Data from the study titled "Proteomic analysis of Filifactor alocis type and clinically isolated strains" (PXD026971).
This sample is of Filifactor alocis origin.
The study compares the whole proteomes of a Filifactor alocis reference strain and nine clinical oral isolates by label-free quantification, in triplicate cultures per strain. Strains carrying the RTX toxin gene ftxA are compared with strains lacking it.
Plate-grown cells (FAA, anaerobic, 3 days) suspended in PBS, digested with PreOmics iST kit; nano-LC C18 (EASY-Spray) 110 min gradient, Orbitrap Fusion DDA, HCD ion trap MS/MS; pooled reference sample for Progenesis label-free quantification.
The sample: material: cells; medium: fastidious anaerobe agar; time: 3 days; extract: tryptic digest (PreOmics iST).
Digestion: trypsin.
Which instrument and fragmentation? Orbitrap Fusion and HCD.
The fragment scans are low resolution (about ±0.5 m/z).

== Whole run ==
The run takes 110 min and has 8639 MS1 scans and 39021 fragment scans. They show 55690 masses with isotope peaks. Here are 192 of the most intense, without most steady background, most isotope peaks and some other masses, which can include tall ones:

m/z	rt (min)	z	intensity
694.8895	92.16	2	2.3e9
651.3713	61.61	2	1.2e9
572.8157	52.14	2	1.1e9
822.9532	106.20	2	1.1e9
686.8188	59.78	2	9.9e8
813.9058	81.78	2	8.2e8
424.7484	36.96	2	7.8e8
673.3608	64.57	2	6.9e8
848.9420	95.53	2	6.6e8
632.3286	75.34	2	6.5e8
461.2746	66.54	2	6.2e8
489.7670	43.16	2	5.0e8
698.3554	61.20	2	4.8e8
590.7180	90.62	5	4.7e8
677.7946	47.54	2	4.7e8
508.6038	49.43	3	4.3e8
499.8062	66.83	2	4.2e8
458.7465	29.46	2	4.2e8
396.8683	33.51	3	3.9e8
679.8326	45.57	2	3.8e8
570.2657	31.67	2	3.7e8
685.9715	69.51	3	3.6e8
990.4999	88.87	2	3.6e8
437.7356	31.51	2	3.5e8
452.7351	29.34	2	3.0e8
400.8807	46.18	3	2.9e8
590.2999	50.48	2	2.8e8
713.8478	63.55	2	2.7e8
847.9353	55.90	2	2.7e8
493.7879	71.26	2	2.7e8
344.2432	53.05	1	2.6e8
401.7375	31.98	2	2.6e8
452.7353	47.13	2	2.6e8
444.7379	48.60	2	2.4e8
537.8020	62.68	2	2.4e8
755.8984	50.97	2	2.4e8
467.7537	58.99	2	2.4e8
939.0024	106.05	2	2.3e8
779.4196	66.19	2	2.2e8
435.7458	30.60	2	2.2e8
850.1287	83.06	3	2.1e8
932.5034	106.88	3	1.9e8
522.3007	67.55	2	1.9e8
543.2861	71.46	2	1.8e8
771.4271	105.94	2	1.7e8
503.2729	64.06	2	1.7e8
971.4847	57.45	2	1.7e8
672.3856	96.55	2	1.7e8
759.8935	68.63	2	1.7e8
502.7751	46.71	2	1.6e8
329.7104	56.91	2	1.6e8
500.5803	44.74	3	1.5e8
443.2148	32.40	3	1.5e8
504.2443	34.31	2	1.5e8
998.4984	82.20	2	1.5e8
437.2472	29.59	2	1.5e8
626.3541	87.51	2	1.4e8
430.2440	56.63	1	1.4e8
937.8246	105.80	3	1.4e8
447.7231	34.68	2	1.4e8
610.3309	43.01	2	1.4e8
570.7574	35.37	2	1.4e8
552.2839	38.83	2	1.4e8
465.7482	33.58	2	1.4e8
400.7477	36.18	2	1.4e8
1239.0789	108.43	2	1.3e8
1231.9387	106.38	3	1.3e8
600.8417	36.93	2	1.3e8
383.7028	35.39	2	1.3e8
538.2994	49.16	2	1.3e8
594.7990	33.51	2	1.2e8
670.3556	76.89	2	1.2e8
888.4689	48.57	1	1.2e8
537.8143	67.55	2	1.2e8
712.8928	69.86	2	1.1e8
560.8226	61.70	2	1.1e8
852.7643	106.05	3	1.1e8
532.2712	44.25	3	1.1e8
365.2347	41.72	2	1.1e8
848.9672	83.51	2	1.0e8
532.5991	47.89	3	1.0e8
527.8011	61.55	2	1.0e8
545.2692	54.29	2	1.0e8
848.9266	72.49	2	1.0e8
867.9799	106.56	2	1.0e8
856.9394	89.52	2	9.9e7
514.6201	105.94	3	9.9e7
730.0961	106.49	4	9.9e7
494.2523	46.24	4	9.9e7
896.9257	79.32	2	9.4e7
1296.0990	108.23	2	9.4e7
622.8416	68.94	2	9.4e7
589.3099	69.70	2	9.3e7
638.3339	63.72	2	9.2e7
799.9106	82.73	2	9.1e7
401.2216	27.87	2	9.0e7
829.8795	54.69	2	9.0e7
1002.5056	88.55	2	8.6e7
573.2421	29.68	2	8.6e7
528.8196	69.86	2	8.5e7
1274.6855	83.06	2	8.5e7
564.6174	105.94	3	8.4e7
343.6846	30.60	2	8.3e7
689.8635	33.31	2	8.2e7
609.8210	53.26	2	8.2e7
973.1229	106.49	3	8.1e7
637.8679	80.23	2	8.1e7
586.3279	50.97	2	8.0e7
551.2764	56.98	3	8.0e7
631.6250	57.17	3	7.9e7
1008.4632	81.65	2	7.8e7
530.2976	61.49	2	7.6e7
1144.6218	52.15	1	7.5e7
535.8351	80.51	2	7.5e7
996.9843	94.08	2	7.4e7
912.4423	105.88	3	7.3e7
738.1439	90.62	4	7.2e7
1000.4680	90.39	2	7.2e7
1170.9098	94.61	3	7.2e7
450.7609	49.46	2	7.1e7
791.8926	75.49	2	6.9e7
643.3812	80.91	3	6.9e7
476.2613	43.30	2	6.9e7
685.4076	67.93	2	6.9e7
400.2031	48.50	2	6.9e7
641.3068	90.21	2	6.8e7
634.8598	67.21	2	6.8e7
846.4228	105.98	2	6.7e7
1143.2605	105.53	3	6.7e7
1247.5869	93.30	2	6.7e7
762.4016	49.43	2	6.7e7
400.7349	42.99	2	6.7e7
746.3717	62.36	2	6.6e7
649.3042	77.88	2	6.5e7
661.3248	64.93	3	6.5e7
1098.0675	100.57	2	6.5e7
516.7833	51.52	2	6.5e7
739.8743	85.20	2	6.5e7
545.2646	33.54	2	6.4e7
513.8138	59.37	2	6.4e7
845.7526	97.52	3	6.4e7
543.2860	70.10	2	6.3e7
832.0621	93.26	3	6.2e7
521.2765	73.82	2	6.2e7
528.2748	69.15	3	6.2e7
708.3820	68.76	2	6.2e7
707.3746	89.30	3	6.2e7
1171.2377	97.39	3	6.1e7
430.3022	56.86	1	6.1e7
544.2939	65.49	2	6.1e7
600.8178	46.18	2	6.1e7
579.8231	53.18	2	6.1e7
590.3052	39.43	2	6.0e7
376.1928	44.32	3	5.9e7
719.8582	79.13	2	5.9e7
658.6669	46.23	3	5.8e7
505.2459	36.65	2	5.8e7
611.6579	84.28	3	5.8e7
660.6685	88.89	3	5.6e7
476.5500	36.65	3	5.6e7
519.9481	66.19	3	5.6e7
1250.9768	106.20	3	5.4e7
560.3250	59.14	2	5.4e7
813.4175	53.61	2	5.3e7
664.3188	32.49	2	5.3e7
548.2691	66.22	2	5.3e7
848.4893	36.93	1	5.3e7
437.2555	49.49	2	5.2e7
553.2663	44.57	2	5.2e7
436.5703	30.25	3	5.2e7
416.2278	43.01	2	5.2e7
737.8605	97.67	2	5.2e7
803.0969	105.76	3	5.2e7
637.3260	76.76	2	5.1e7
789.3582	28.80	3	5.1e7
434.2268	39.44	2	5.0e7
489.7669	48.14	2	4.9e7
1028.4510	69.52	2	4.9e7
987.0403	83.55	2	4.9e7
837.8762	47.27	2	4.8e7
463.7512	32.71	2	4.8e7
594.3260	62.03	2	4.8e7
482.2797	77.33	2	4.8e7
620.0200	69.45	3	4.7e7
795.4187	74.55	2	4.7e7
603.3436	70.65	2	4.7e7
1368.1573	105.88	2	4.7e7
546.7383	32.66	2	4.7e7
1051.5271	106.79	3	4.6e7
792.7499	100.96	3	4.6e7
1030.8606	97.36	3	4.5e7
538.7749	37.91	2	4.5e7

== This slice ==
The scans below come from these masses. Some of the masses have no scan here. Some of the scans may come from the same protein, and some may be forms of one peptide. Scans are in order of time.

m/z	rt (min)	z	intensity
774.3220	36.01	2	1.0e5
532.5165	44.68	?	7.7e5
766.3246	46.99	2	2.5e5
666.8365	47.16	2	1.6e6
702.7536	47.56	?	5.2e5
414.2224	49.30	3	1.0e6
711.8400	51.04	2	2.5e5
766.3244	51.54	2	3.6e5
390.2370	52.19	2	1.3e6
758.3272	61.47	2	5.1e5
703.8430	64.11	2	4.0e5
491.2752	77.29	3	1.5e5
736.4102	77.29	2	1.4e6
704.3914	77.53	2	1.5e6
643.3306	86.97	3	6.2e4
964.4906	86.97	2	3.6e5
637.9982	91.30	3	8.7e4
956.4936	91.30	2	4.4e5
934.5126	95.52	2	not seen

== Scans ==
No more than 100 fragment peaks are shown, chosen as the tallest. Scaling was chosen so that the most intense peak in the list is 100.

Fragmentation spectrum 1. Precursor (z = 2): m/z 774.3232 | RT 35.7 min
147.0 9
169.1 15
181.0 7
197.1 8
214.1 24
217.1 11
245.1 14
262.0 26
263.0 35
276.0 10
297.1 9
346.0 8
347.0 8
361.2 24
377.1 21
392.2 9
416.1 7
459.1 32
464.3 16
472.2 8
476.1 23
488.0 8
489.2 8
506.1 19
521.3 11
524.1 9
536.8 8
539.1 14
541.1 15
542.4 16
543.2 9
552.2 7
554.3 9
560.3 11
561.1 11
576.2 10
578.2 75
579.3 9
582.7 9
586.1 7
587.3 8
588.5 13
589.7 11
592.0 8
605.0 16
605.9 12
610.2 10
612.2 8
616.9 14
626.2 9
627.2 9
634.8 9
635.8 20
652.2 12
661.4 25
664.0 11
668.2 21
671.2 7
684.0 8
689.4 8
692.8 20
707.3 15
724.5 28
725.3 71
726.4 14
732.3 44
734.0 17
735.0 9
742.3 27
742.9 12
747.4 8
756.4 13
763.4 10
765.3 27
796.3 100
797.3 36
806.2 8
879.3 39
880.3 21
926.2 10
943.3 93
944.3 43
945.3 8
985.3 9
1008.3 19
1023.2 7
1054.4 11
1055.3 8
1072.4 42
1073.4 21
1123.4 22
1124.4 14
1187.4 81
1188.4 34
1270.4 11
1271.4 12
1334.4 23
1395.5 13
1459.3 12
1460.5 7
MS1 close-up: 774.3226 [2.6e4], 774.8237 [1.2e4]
Putative peptide: VNM(+15.99)DEFAM(+15.99)GGSTEK (prob. 99%)
Peak labels: 147.0: y1; 197.1: b2-NH3; 214.1: b2; 276.0: y2; 361.2: b3; 377.1: y3; 459.1: b4-NH3; 464.3: y4; 472.2: y9++; 476.1: b4; 521.3: y5; 536.8: y10++; 578.2: y6; 579.3: y6 isotope; 587.3: b5-H2O; 605.0: b5; 725.3: y7; 726.4: y7 isotope; 765.3: prec-H2O++; 796.3: y8; 797.3: y8 isotope; 806.2: b7-NH3; 943.3: y9; 944.3: y9 isotope; 1054.4: y10-H2O; 1072.4: y10; 1073.4: y10 isotope; 1187.4: y11; 1188.4: y11 isotope; 1334.4: y12

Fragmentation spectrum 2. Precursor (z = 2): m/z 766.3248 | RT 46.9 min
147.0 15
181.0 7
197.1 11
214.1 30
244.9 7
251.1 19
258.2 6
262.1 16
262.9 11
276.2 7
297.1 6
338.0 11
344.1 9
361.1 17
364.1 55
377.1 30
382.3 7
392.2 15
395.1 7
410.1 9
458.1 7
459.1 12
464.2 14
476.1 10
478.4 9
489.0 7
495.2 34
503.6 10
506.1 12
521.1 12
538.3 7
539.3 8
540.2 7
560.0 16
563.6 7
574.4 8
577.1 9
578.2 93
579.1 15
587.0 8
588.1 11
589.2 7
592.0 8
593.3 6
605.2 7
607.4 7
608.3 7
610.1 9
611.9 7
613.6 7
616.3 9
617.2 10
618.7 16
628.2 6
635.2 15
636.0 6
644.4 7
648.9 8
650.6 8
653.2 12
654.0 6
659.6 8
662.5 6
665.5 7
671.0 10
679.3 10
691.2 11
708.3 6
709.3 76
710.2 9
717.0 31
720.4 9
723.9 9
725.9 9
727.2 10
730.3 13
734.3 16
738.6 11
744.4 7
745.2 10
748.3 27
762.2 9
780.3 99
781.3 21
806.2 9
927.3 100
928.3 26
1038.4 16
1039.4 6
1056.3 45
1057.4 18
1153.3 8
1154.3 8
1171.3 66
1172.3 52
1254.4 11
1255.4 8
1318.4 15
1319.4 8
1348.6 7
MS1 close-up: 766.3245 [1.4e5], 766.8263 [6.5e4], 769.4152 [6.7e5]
Compared with scan 1, the neutral mass is about 16.00 Da lighter. Shared peaks include that scan's b4, b5, y1, y2, y3, y4, y5 and y6. Moved by the same mass: that scan's y7 to 709.3, y8 to 780.3, y9 to 927.3, y10 to 1056.3, y11 to 1171.3.
Putative peptide: VNM(+15.99)DEFAMGGSTEK (prob. 99%)
Peak labels: 147.0: y1; 197.1: b2-NH3; 214.1: b2; 258.2: y2-H2O; 276.2: y2; 344.1: b3-NH3; 361.1: b3; 377.1: y3; 458.1: b4-H2O; 459.1: b4-NH3; 464.2: y4; 476.1: b4; 521.1: y5; 577.1: a5; 578.2: y6; 579.1: y6 isotope; 587.0: b5-H2O; 588.1: b5-NH3; 605.2: b5; 691.2: y7-H2O; 709.3: y7; 710.2: y7 isotope; 717.0: y13++; 734.3: b6-H2O; 780.3: y8; 781.3: y8 isotope; 806.2: b7-NH3; 927.3: y9; 928.3: y9 isotope; 1038.4: y10-H2O; 1056.3: y10; 1057.4: y10 isotope; 1153.3: y11-H2O; 1154.3: y11-NH3; 1171.3: y11; 1172.3: y11 isotope; 1318.4: y12; 1319.4: y12 isotope

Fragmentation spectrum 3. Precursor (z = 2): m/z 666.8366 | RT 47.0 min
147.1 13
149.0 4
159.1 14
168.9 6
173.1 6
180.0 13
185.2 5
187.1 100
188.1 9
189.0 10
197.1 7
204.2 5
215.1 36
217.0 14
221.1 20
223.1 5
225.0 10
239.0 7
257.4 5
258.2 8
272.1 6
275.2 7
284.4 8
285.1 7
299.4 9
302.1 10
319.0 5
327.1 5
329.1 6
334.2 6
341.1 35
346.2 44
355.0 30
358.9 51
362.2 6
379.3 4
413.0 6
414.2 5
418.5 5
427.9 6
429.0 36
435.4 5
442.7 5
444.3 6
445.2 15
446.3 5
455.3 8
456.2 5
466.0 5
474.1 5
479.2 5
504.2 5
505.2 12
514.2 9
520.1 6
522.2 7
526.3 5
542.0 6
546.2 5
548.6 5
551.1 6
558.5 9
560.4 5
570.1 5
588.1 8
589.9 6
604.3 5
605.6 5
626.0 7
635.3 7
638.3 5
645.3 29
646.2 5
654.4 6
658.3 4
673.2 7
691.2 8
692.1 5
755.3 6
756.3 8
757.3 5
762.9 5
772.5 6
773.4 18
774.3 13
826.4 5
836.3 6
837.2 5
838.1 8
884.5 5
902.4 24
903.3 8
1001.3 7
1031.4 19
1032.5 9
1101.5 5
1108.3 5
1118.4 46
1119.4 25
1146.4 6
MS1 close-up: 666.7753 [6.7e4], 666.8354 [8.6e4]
Putative peptide: DVSEEQSLVAQK (prob. 99%)
Peak labels: 147.1: y1; 187.1: a2; 197.1: b2-H2O; 215.1: b2; 258.2: y2-NH3; 275.2: y2; 302.1: b3; 329.1: y3-NH3; 346.2: y3; 413.0: b4-H2O; 445.2: y4; 446.3: y4 isotope; 558.5: y5; 645.3: y6; 646.2: y6 isotope; 773.4: y7; 884.5: y8-H2O; 902.4: y8; 903.3: y8 isotope; 1031.4: y9; 1032.5: y9 isotope; 1101.5: y10-NH3; 1118.4: y10; 1119.4: y10 isotope

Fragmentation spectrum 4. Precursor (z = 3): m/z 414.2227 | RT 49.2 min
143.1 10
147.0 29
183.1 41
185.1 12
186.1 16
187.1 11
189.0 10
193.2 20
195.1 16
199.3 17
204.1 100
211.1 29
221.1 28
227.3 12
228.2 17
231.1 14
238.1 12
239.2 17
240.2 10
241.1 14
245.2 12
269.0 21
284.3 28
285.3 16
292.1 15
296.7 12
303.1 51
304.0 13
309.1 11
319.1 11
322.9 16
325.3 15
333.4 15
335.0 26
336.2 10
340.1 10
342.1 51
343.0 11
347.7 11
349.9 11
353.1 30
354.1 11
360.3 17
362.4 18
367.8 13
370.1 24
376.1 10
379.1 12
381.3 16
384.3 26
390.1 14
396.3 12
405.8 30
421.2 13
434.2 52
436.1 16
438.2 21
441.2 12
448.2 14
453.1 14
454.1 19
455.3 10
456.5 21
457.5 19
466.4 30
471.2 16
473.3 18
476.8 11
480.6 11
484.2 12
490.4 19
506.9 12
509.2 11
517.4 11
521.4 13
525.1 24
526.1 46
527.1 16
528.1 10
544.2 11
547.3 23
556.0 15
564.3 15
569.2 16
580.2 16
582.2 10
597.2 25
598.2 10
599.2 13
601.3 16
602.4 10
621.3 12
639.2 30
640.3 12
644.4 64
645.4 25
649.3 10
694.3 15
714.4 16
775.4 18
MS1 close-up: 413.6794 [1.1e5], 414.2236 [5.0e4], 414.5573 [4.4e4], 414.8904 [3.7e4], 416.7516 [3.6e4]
Putative peptide: LNTHMPIMVGK (prob. 99%)
Peak labels: 147.0: y1; 186.1: y2-H2O; 204.1: y2; 228.2: b2; 303.1: y3; 322.9: y6++; 347.7: b6++; 434.2: y4; 547.3: y5; 564.3: y10++; 597.2: b5; 598.2: b5 isotope; 644.4: y6; 645.4: y6 isotope; 694.3: b6; 775.4: y7

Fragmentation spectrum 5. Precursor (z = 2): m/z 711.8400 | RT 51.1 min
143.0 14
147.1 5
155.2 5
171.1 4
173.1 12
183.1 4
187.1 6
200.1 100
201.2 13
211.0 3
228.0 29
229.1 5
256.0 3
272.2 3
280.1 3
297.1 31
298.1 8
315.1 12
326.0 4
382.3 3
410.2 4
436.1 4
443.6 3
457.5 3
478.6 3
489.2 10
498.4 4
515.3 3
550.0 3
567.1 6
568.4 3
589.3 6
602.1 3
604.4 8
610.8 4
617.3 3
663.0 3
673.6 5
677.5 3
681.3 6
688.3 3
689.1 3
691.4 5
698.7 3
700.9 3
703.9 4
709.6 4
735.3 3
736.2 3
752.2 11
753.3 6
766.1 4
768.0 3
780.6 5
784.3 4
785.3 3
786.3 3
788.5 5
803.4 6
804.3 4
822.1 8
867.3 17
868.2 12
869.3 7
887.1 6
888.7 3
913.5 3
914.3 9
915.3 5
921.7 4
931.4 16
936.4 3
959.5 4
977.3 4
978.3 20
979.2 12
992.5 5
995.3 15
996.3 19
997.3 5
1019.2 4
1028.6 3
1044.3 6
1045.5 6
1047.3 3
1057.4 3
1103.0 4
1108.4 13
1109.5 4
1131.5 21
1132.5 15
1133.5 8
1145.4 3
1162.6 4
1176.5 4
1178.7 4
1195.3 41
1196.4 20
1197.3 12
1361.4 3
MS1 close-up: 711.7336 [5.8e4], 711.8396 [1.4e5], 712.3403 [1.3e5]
Putative peptide: NISIQDANC(+57.02)M(+15.99)LK (prob. 99%)
Peak labels: 147.1: y1; 200.1: a2; 211.0: b2-NH3; 228.0: b2; 297.1: b3-H2O; 315.1: b3; 410.2: b4-H2O; 489.2: y8-H2O++; 567.1: y4; 681.3: y5; 735.3: y6-NH3; 752.2: y6; 753.3: y6 isotope; 867.3: y7; 977.3: y8-H2O; 978.3: y8-NH3; 979.2: y8-NH3 isotope; 995.3: y8; 1108.4: y9; 1109.5: y9 isotope; 1145.4: b10-H2O; 1195.3: y10; 1196.4: y10 isotope

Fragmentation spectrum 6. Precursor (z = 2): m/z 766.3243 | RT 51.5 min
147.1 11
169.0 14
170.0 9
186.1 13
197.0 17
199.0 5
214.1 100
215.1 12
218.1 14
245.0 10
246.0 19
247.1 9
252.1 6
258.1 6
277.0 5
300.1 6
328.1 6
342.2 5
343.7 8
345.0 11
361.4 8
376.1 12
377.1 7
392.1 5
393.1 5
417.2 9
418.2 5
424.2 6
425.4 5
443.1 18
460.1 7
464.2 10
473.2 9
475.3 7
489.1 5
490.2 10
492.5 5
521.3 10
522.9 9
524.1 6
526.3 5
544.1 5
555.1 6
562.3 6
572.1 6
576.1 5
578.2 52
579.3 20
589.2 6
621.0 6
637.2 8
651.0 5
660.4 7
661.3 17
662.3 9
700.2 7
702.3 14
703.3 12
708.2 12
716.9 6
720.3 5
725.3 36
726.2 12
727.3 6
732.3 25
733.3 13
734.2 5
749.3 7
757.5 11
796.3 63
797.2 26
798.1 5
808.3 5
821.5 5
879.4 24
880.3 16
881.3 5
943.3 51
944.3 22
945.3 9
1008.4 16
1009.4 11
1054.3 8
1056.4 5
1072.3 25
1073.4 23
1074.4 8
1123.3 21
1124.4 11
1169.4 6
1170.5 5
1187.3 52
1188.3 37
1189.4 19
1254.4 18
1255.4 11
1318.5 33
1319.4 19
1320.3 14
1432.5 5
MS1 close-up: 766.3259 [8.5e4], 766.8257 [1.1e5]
The same precursor as scan 2, but 5 min later. A modification may sit on another residue here, which would move the fragments between the two sites. The peaks in common include scan 2's b2, y1, y3, y4, y5, y6, y12 and y13++.
Putative peptide: VNMDEFAM(+15.99)GGSTEK (prob. 99%)
Peak labels: 147.1: y1; 186.1: a2; 197.0: b2-NH3; 214.1: b2; 258.1: y2-H2O; 328.1: b3-NH3; 345.0: b3; 377.1: y3; 443.1: b4-NH3; 460.1: b4; 464.2: y4; 521.3: y5; 572.1: b5-NH3; 578.2: y6; 579.3: y6 isotope; 589.2: b5; 708.2: a6 or y7-NH3; 716.9: y13++; 725.3: y7; 726.2: y7 isotope; 757.5: prec-H2O++; 796.3: y8; 797.2: y8 isotope; 943.3: y9; 944.3: y9 isotope; 1054.3: y10-H2O; 1072.3: y10; 1169.4: y11-H2O; 1187.3: y11; 1188.3: y11 isotope; 1318.5: y12; 1319.4: y12 isotope; 1432.5: y13

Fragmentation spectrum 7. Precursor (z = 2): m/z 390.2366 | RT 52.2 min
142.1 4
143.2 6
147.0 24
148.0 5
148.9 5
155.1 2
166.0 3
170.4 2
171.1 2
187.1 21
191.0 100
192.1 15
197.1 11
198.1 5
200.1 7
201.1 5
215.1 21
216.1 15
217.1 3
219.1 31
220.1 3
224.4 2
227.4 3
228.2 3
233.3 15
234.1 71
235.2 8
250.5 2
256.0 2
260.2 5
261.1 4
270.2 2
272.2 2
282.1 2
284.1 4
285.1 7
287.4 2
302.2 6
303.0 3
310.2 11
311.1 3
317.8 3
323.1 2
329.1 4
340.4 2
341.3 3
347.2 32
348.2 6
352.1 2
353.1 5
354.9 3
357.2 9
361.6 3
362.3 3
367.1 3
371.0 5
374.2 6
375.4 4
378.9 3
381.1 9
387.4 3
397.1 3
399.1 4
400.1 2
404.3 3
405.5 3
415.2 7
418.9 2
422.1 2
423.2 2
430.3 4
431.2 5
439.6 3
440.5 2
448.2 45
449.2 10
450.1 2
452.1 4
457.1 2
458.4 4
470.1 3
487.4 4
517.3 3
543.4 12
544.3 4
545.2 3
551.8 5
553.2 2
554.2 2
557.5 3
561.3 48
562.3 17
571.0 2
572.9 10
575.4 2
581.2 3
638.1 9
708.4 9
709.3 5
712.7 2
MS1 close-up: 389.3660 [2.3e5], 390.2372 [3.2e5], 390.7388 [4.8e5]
Putative peptide: AFITLSK (prob. 99%)
Peak labels: 147.0: y1; 191.0: a2; 219.1: b2; 234.1: y2; 347.2: y3; 381.1: prec-H2O++; 415.2: b4-H2O; 448.2: y4; 449.2: y4 isotope; 543.4: y5-H2O; 561.3: y5; 562.3: y5 isotope; 708.4: y6; 709.3: y6 isotope

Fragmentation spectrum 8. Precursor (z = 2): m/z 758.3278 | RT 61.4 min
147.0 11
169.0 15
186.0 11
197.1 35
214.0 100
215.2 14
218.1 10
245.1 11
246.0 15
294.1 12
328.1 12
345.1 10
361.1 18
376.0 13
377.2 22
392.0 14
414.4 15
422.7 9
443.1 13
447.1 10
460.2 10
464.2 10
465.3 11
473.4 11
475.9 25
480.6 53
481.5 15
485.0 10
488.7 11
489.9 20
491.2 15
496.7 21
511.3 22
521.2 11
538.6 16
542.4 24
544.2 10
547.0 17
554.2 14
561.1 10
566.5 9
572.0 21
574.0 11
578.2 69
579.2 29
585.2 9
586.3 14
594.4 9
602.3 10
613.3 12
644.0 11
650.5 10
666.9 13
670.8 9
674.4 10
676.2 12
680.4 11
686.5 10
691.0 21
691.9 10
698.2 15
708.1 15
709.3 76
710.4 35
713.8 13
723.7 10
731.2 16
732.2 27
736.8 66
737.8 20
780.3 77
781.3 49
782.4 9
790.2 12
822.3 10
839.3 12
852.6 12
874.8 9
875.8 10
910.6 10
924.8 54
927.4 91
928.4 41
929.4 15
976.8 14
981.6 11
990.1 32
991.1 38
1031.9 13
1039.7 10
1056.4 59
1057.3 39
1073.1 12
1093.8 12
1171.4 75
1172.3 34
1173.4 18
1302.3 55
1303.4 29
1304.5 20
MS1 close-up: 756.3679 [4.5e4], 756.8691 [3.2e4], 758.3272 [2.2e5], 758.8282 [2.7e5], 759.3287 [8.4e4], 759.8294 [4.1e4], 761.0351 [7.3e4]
Against scan 6, the neutral mass is about 15.99 Da lighter. Recurring here: scan 6's b2, b3, b4, y1, y3, y5 and y6. Shifted by that mass: that scan's y7 to 709.3, y8 to 780.3, y9 to 927.4, y10 to 1056.4, y11 to 1171.4.
Putative peptide: VNMDEFAMGGSTEK (prob. 99%)
Peak labels: 147.0: y1; 186.0: a2; 197.1: b2-NH3; 214.0: b2; 328.1: b3-NH3; 345.1: b3; 377.2: y3; 443.1: b4-NH3; 447.1: y4-NH3; 460.2: b4; 464.2: y4 or y9++; 521.2: y5; 561.1: a5; 578.2: y6; 579.2: y6 isotope; 586.3: y11++; 709.3: y7; 710.4: y7 isotope; 780.3: y8; 781.3: y8 isotope; 790.2: b7-NH3; 927.4: y9; 928.4: y9 isotope; 1056.4: y10; 1057.3: y10 isotope; 1171.4: y11; 1172.3: y11 isotope; 1302.3: y12; 1303.4: y12 isotope

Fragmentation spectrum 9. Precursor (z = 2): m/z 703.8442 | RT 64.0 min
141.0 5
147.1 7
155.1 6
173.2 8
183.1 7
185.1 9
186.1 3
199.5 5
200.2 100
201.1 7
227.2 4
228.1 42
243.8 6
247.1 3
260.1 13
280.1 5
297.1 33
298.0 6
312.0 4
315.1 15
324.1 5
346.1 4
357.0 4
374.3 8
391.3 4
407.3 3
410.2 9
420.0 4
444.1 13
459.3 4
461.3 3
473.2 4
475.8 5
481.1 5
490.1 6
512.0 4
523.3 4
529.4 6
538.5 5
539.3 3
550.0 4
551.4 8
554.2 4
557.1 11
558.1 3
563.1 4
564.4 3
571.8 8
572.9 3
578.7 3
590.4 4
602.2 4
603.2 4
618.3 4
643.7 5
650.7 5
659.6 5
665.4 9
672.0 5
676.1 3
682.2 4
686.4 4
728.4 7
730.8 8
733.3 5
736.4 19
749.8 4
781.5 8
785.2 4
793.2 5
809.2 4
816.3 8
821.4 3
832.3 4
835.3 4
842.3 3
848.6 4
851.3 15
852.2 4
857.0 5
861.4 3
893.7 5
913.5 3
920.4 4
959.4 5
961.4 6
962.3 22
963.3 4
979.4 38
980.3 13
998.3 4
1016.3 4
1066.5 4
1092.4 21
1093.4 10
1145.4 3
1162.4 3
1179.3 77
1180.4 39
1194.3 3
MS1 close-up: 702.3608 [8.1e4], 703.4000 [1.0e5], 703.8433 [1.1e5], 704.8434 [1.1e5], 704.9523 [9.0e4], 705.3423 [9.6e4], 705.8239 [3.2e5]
Compared with scan 5, this peptide measures about 15.99 Da lighter. The peaks in common include scan 5's b2, b3 and y1. Shifted by that mass: that scan's y4 to 551.4, y5 to 665.4, y6 to 736.4, y7 to 851.3, y8 to 979.4.
Putative peptide: NISIQDANC(+57.02)MLK (prob. 99%)
Peak labels: 147.1: y1; 200.2: a2; 228.1: b2; 260.1: y2; 297.1: b3-H2O; 315.1: b3; 391.3: y3; 410.2: b4-H2O; 551.4: y4; 665.4: y5; 736.4: y6; 851.3: y7; 852.2: y7 isotope; 961.4: y8-H2O; 962.3: y8-NH3; 963.3: y8-NH3 isotope; 979.4: y8; 980.3: y8 isotope; 1092.4: y9; 1093.4: y9 isotope; 1162.4: y10-NH3; 1179.3: y10; 1180.4: y10 isotope

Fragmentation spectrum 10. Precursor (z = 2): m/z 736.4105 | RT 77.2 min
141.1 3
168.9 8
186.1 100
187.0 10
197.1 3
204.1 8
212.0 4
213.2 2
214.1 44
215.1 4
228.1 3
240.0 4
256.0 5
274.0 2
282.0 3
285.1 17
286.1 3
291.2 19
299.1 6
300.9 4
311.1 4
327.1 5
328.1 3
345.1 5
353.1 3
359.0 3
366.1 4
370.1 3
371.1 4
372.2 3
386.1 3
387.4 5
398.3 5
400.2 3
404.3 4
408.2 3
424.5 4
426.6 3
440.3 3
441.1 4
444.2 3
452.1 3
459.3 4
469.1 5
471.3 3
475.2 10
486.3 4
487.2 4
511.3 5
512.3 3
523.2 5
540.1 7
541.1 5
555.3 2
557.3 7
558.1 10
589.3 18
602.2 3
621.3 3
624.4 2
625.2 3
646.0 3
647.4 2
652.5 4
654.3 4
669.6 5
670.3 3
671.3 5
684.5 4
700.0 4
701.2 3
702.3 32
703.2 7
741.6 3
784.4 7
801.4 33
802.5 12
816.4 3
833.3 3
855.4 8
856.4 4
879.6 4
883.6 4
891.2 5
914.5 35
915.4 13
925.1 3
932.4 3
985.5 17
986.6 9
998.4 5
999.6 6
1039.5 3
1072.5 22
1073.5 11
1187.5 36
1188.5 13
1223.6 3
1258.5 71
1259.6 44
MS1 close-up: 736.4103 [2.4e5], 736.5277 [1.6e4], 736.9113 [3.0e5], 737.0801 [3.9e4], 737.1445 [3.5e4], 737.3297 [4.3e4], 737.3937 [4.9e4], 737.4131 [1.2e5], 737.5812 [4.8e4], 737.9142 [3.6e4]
Putative peptide: NVADSAIVLNAISGK (prob. 99%)
Peak labels: 186.1: a2; 204.1: y2; 214.1: b2; 274.0: y3-NH3; 285.1: b3; 291.2: y3; 386.1: y4-H2O; 400.2: b4; 469.1: b5-H2O; 475.2: y5; 540.1: b6-H2O; 558.1: b6; 589.3: y6; 654.3: b7-NH3; 671.3: b7; 702.3: y7; 703.2: y7 isotope; 784.4: y8-NH3; 801.4: y8; 802.5: y8 isotope; 855.4: a9; 914.5: y9; 915.4: y9 isotope; 985.5: y10; 986.6: y10 isotope; 1072.5: y11; 1073.5: y11 isotope; 1187.5: y12; 1188.5: y12 isotope; 1258.5: y13; 1259.6: y13 isotope

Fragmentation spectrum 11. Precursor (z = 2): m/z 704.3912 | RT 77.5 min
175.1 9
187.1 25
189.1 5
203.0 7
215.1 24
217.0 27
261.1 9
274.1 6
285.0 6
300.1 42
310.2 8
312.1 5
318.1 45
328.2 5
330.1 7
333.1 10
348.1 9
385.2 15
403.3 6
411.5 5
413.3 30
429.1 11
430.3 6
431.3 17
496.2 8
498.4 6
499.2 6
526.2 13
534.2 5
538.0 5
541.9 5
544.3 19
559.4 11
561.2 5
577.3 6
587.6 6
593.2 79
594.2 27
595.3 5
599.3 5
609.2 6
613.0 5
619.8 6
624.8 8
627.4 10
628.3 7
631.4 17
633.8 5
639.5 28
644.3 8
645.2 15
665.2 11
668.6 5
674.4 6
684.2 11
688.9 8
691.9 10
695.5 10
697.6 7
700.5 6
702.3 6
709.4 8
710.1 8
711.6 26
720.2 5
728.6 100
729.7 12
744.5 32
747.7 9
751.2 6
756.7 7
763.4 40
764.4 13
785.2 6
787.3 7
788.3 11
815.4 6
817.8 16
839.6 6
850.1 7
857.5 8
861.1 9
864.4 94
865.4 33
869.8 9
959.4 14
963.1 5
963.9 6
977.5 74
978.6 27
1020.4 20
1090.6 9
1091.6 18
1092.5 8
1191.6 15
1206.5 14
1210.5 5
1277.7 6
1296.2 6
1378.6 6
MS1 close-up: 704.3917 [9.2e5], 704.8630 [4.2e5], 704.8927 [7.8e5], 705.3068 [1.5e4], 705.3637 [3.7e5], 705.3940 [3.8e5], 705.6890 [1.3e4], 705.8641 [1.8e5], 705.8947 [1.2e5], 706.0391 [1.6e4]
Putative peptide: TDTLLTGIPYSVK (prob. 99%)
Peak labels: 189.1: a2; 217.0: b2; 300.1: b3-H2O; 318.1: b3; 333.1: y3; 403.3: a4; 431.3: b4; 496.2: y4; 526.2: b5-H2O; 544.3: b5; 593.2: y5; 594.2: y5 isotope; 674.4: a7; 695.5: prec-H2O++; 702.3: b7; 763.4: y7; 764.4: y7 isotope; 815.4: b8; 864.4: y8; 865.4: y8 isotope; 977.5: y9; 978.6: y9 isotope; 1090.6: y10; 1191.6: y11

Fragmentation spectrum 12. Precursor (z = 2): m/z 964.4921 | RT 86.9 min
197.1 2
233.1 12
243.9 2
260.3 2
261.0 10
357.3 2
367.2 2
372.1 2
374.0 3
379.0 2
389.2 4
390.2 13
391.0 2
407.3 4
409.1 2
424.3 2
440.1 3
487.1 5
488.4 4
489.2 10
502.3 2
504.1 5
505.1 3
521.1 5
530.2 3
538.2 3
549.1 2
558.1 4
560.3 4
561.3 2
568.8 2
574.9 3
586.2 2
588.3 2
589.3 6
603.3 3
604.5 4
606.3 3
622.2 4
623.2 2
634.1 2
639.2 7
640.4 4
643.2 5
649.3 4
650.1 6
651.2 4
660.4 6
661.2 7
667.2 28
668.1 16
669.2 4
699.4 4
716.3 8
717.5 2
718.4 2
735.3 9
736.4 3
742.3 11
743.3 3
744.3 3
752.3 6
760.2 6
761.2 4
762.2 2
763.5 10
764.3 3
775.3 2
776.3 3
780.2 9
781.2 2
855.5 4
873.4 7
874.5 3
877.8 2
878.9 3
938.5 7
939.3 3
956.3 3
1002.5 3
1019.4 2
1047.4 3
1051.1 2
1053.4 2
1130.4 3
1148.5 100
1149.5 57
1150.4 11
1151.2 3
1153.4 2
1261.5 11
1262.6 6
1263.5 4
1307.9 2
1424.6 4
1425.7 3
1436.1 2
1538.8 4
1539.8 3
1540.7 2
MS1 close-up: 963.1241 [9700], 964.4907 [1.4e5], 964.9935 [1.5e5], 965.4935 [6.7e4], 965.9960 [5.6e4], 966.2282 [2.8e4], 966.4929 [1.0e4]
Putative peptide: M(+15.99)LENYIPIYDATVIEK (prob. 99%)
Peak labels: 233.1: a2; 261.0: b2; 389.2: y3; 390.2: b3; 391.0: b3 isotope; 487.1: b4-NH3; 504.1: b4; 589.3: y5; 639.2: a5; 643.2: y6-NH3; 649.3: b5-H2O; 650.1: b5-NH3; 660.4: y6; 667.2: b5; 752.3: a6; 763.5: b6-NH3; 764.3: b6-NH3 isotope; 775.3: y7; 780.2: b6; 781.2: b6 isotope; 938.5: y8; 939.3: y8 isotope; 1148.5: y10; 1149.5: y10 isotope; 1261.5: y11; 1262.6: y11 isotope; 1424.6: y12; 1425.7: y12 isotope; 1538.8: y13

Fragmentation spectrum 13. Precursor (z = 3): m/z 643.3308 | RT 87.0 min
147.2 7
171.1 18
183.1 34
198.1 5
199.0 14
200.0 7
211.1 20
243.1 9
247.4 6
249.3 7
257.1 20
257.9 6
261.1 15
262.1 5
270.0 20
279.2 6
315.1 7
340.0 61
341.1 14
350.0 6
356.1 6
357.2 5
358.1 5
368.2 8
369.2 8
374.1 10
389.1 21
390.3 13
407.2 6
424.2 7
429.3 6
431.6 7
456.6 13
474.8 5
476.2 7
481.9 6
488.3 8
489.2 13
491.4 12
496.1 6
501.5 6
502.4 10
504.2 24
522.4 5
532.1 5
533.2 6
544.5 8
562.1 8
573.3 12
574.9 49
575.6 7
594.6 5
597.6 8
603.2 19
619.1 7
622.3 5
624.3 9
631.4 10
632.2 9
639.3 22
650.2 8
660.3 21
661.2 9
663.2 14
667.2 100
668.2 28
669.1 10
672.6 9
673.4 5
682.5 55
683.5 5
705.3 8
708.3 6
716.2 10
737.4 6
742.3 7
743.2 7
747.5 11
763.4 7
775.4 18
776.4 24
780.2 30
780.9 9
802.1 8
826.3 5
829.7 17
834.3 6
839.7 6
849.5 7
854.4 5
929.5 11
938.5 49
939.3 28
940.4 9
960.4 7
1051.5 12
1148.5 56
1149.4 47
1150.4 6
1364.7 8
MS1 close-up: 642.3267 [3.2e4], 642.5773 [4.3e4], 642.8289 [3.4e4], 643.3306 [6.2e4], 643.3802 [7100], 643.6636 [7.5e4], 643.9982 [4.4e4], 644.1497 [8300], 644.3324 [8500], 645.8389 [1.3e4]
The same neutral mass as scan 12, in a different charge state and at about the same time. Recurring here: that scan's b4, b5, b6, y3, y6, y7, y8 and y10.
Putative peptide: M(+15.99)LENYIPIYDATVIEK (prob. 99%)
Peak labels: 147.2: y1; 243.1: b2-H2O; 261.1: b2; 389.1: y3; 488.3: y4; 504.2: b4; 574.9: y10++; 631.4: y11++; 639.3: a5; 650.2: b5-NH3; 660.3: y6; 661.2: y6 isotope; 667.2: b5; 668.2: b5 isotope; 763.4: b6-NH3; 775.4: y7; 780.2: b6; 834.3: y14++; 938.5: y8; 939.3: y8 isotope; 1051.5: y9; 1148.5: y10; 1149.4: y10 isotope

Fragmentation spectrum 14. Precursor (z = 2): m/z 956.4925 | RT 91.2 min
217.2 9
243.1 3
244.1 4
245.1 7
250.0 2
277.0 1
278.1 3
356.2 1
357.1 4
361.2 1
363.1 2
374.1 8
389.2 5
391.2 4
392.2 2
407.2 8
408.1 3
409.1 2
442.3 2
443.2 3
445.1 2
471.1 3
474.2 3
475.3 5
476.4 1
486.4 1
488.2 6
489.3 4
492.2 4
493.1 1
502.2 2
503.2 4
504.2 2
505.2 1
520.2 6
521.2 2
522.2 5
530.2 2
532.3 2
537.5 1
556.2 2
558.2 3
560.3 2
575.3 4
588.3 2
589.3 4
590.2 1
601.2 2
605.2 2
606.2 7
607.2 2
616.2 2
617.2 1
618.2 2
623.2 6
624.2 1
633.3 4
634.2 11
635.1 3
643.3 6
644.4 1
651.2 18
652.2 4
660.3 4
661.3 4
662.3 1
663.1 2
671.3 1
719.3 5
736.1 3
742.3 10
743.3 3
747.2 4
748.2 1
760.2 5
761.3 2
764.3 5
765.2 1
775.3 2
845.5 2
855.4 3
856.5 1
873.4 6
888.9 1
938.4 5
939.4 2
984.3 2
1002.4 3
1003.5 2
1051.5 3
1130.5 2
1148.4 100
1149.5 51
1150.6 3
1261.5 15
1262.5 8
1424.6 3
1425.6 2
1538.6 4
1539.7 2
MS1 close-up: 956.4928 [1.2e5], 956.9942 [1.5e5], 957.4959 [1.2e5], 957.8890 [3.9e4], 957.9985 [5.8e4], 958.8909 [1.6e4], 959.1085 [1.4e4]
Compared with scan 12, this peptide measures about 16.00 Da lighter. Shared peaks include that scan's y3, y5, y6, y7, y8, y10, y11 and y13. Shifted by that mass: that scan's b2 to 245.1, b3 to 374.1, b5 to 651.2, b6 to 764.3.
Putative peptide: MLENYIPIYDATVIEK (prob. 99%)
Peak labels: 217.2: a2; 245.1: b2; 374.1: b3; 389.2: y3; 471.1: b4-NH3; 589.3: y5; 590.2: y5 isotope; 623.2: a5; 633.3: b5-H2O; 634.2: b5-NH3; 635.1: b5-NH3 isotope; 643.3: y6-NH3; 644.4: y6-NH3 isotope; 651.2: b5; 652.2: b5 isotope; 660.3: y6; 747.2: b6-NH3; 748.2: b6-NH3 isotope; 764.3: b6; 765.2: b6 isotope; 775.3: y7; 938.4: y8; 939.4: y8 isotope; 1051.5: y9; 1148.4: y10; 1149.5: y10 isotope; 1261.5: y11; 1262.5: y11 isotope; 1424.6: b12; 1425.6: b12 isotope; 1538.6: y13; 1539.7: y13 isotope

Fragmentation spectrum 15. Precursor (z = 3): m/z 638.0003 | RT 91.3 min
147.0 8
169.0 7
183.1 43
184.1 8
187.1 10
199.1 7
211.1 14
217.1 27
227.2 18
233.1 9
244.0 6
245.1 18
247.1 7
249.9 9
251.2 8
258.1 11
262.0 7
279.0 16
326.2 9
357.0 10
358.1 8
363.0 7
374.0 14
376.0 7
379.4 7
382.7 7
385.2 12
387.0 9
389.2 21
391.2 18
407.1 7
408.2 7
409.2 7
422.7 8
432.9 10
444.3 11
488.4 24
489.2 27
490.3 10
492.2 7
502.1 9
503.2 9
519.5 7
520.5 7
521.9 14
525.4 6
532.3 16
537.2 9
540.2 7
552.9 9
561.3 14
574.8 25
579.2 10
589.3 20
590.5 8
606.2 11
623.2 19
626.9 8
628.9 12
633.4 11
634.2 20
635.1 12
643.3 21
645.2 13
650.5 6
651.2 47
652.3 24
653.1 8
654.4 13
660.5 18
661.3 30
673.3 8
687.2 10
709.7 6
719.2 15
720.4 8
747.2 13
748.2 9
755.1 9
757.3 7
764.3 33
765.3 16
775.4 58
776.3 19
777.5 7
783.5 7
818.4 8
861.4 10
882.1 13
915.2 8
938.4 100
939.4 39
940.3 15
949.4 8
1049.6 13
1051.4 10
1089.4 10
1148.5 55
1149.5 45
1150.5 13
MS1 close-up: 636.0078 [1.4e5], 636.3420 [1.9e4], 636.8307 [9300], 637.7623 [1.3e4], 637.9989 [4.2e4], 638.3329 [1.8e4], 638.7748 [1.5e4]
Same neutral mass as scan 14, in a different charge state and at about the same time. Shared peaks include scan 14's b5, b6, y3, y5, y6, y7, y8 and y10.
Putative peptide: MLENYIPIYDATVIEK (prob. 99%)
Peak labels: 147.0: y1; 217.1: a2; 245.1: b2; 389.2: y3; 574.8: y10++; 589.3: y5; 590.5: y5 isotope; 626.9: b10++; 634.2: b5-NH3; 643.3: y6-NH3; 651.2: b5; 652.3: b5 isotope; 660.5: y6; 757.3: y7-H2O; 764.3: b6; 765.3: b6 isotope; 775.4: y7; 776.3: y7 isotope; 861.4: b7; 938.4: y8; 939.4: y8 isotope; 1148.5: y10; 1149.5: y10 isotope

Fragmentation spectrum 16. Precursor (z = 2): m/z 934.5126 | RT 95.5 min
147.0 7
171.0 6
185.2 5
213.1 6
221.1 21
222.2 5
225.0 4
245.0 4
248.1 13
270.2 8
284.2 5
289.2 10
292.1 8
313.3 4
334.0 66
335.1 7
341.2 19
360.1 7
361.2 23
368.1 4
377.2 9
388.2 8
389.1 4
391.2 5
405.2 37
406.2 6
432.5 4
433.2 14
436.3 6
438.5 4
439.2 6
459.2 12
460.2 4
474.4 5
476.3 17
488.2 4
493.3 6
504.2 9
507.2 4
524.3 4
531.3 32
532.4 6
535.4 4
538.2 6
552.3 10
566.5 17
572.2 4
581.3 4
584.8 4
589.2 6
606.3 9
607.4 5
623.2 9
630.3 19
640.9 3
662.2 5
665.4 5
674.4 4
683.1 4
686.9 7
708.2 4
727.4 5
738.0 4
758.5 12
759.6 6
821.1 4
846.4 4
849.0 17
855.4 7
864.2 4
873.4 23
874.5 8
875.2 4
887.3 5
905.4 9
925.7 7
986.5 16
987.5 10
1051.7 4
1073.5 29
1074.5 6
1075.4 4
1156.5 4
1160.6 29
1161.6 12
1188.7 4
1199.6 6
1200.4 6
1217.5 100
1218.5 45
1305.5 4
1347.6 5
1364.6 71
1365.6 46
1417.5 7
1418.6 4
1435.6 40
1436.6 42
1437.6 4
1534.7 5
Putative peptide: YGLVAFGSSLDQVGILTK (prob. 99%)
Peak labels: 147.0: y1; 221.1: b2; 248.1: y2; 334.0: b3; 361.2: y3; 405.2: a4; 433.2: b4; 476.3: a5; 504.2: b5; 531.3: y5; 532.4: y5 isotope; 623.2: a6; 630.3: y6; 708.2: b7; 758.5: y7; 759.6: y7 isotope; 855.4: y8-H2O; 873.4: y8; 874.5: y8 isotope; 986.5: y9; 987.5: y9 isotope; 1073.5: y10; 1074.5: y10 isotope; 1160.6: y11; 1161.6: y11 isotope; 1199.6: y12-H2O; 1200.4: y12-H2O isotope; 1217.5: y12; 1218.5: y12 isotope; 1347.6: y13-NH3; 1364.6: y13; 1365.6: y13 isotope; 1435.6: y14; 1436.6: y14 isotope; 1534.7: y15

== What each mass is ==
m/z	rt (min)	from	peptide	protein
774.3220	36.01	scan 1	VNM(+15.99)DEFAM(+15.99)GGSTEK	gatA
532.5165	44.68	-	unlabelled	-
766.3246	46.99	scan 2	VNM(+15.99)DEFAMGGSTEK	gatA
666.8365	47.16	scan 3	DVSEEQSLVAQK	gatA
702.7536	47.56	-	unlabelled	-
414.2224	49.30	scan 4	LNTHMPIMVGK	gatA
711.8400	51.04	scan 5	NISIQDANC(+57.02)M(+15.99)LK	gatA
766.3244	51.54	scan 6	VNMDEFAM(+15.99)GGSTEK	gatA
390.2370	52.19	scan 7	AFITLSK	gatA
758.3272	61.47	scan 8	VNMDEFAMGGSTEK	gatA
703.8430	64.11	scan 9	NISIQDANC(+57.02)MLK	gatA
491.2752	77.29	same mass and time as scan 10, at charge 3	NVADSAIVLNAISGK	gatA
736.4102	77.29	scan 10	NVADSAIVLNAISGK	gatA
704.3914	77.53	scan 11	TDTLLTGIPYSVK	gatA
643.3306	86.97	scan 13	M(+15.99)LENYIPIYDATVIEK	gatA
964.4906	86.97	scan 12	M(+15.99)LENYIPIYDATVIEK	gatA
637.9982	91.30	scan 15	MLENYIPIYDATVIEK	gatA
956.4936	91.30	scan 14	MLENYIPIYDATVIEK	gatA
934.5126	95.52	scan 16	YGLVAFGSSLDQVGILTK	gatA

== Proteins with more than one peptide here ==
- Scans 1, 2, 3, 4, 5, 6, 7, 8, 9, 10, 11, 12, 13, 14, 15 and 16: 9 peptides of Glutamyl-tRNA(Gln) amidotransferase subunit A (gatA, D6GSC2). These scans cover residues 5-16, 42-60, 66-78, 94-134 and 200-232 of its 485 residues.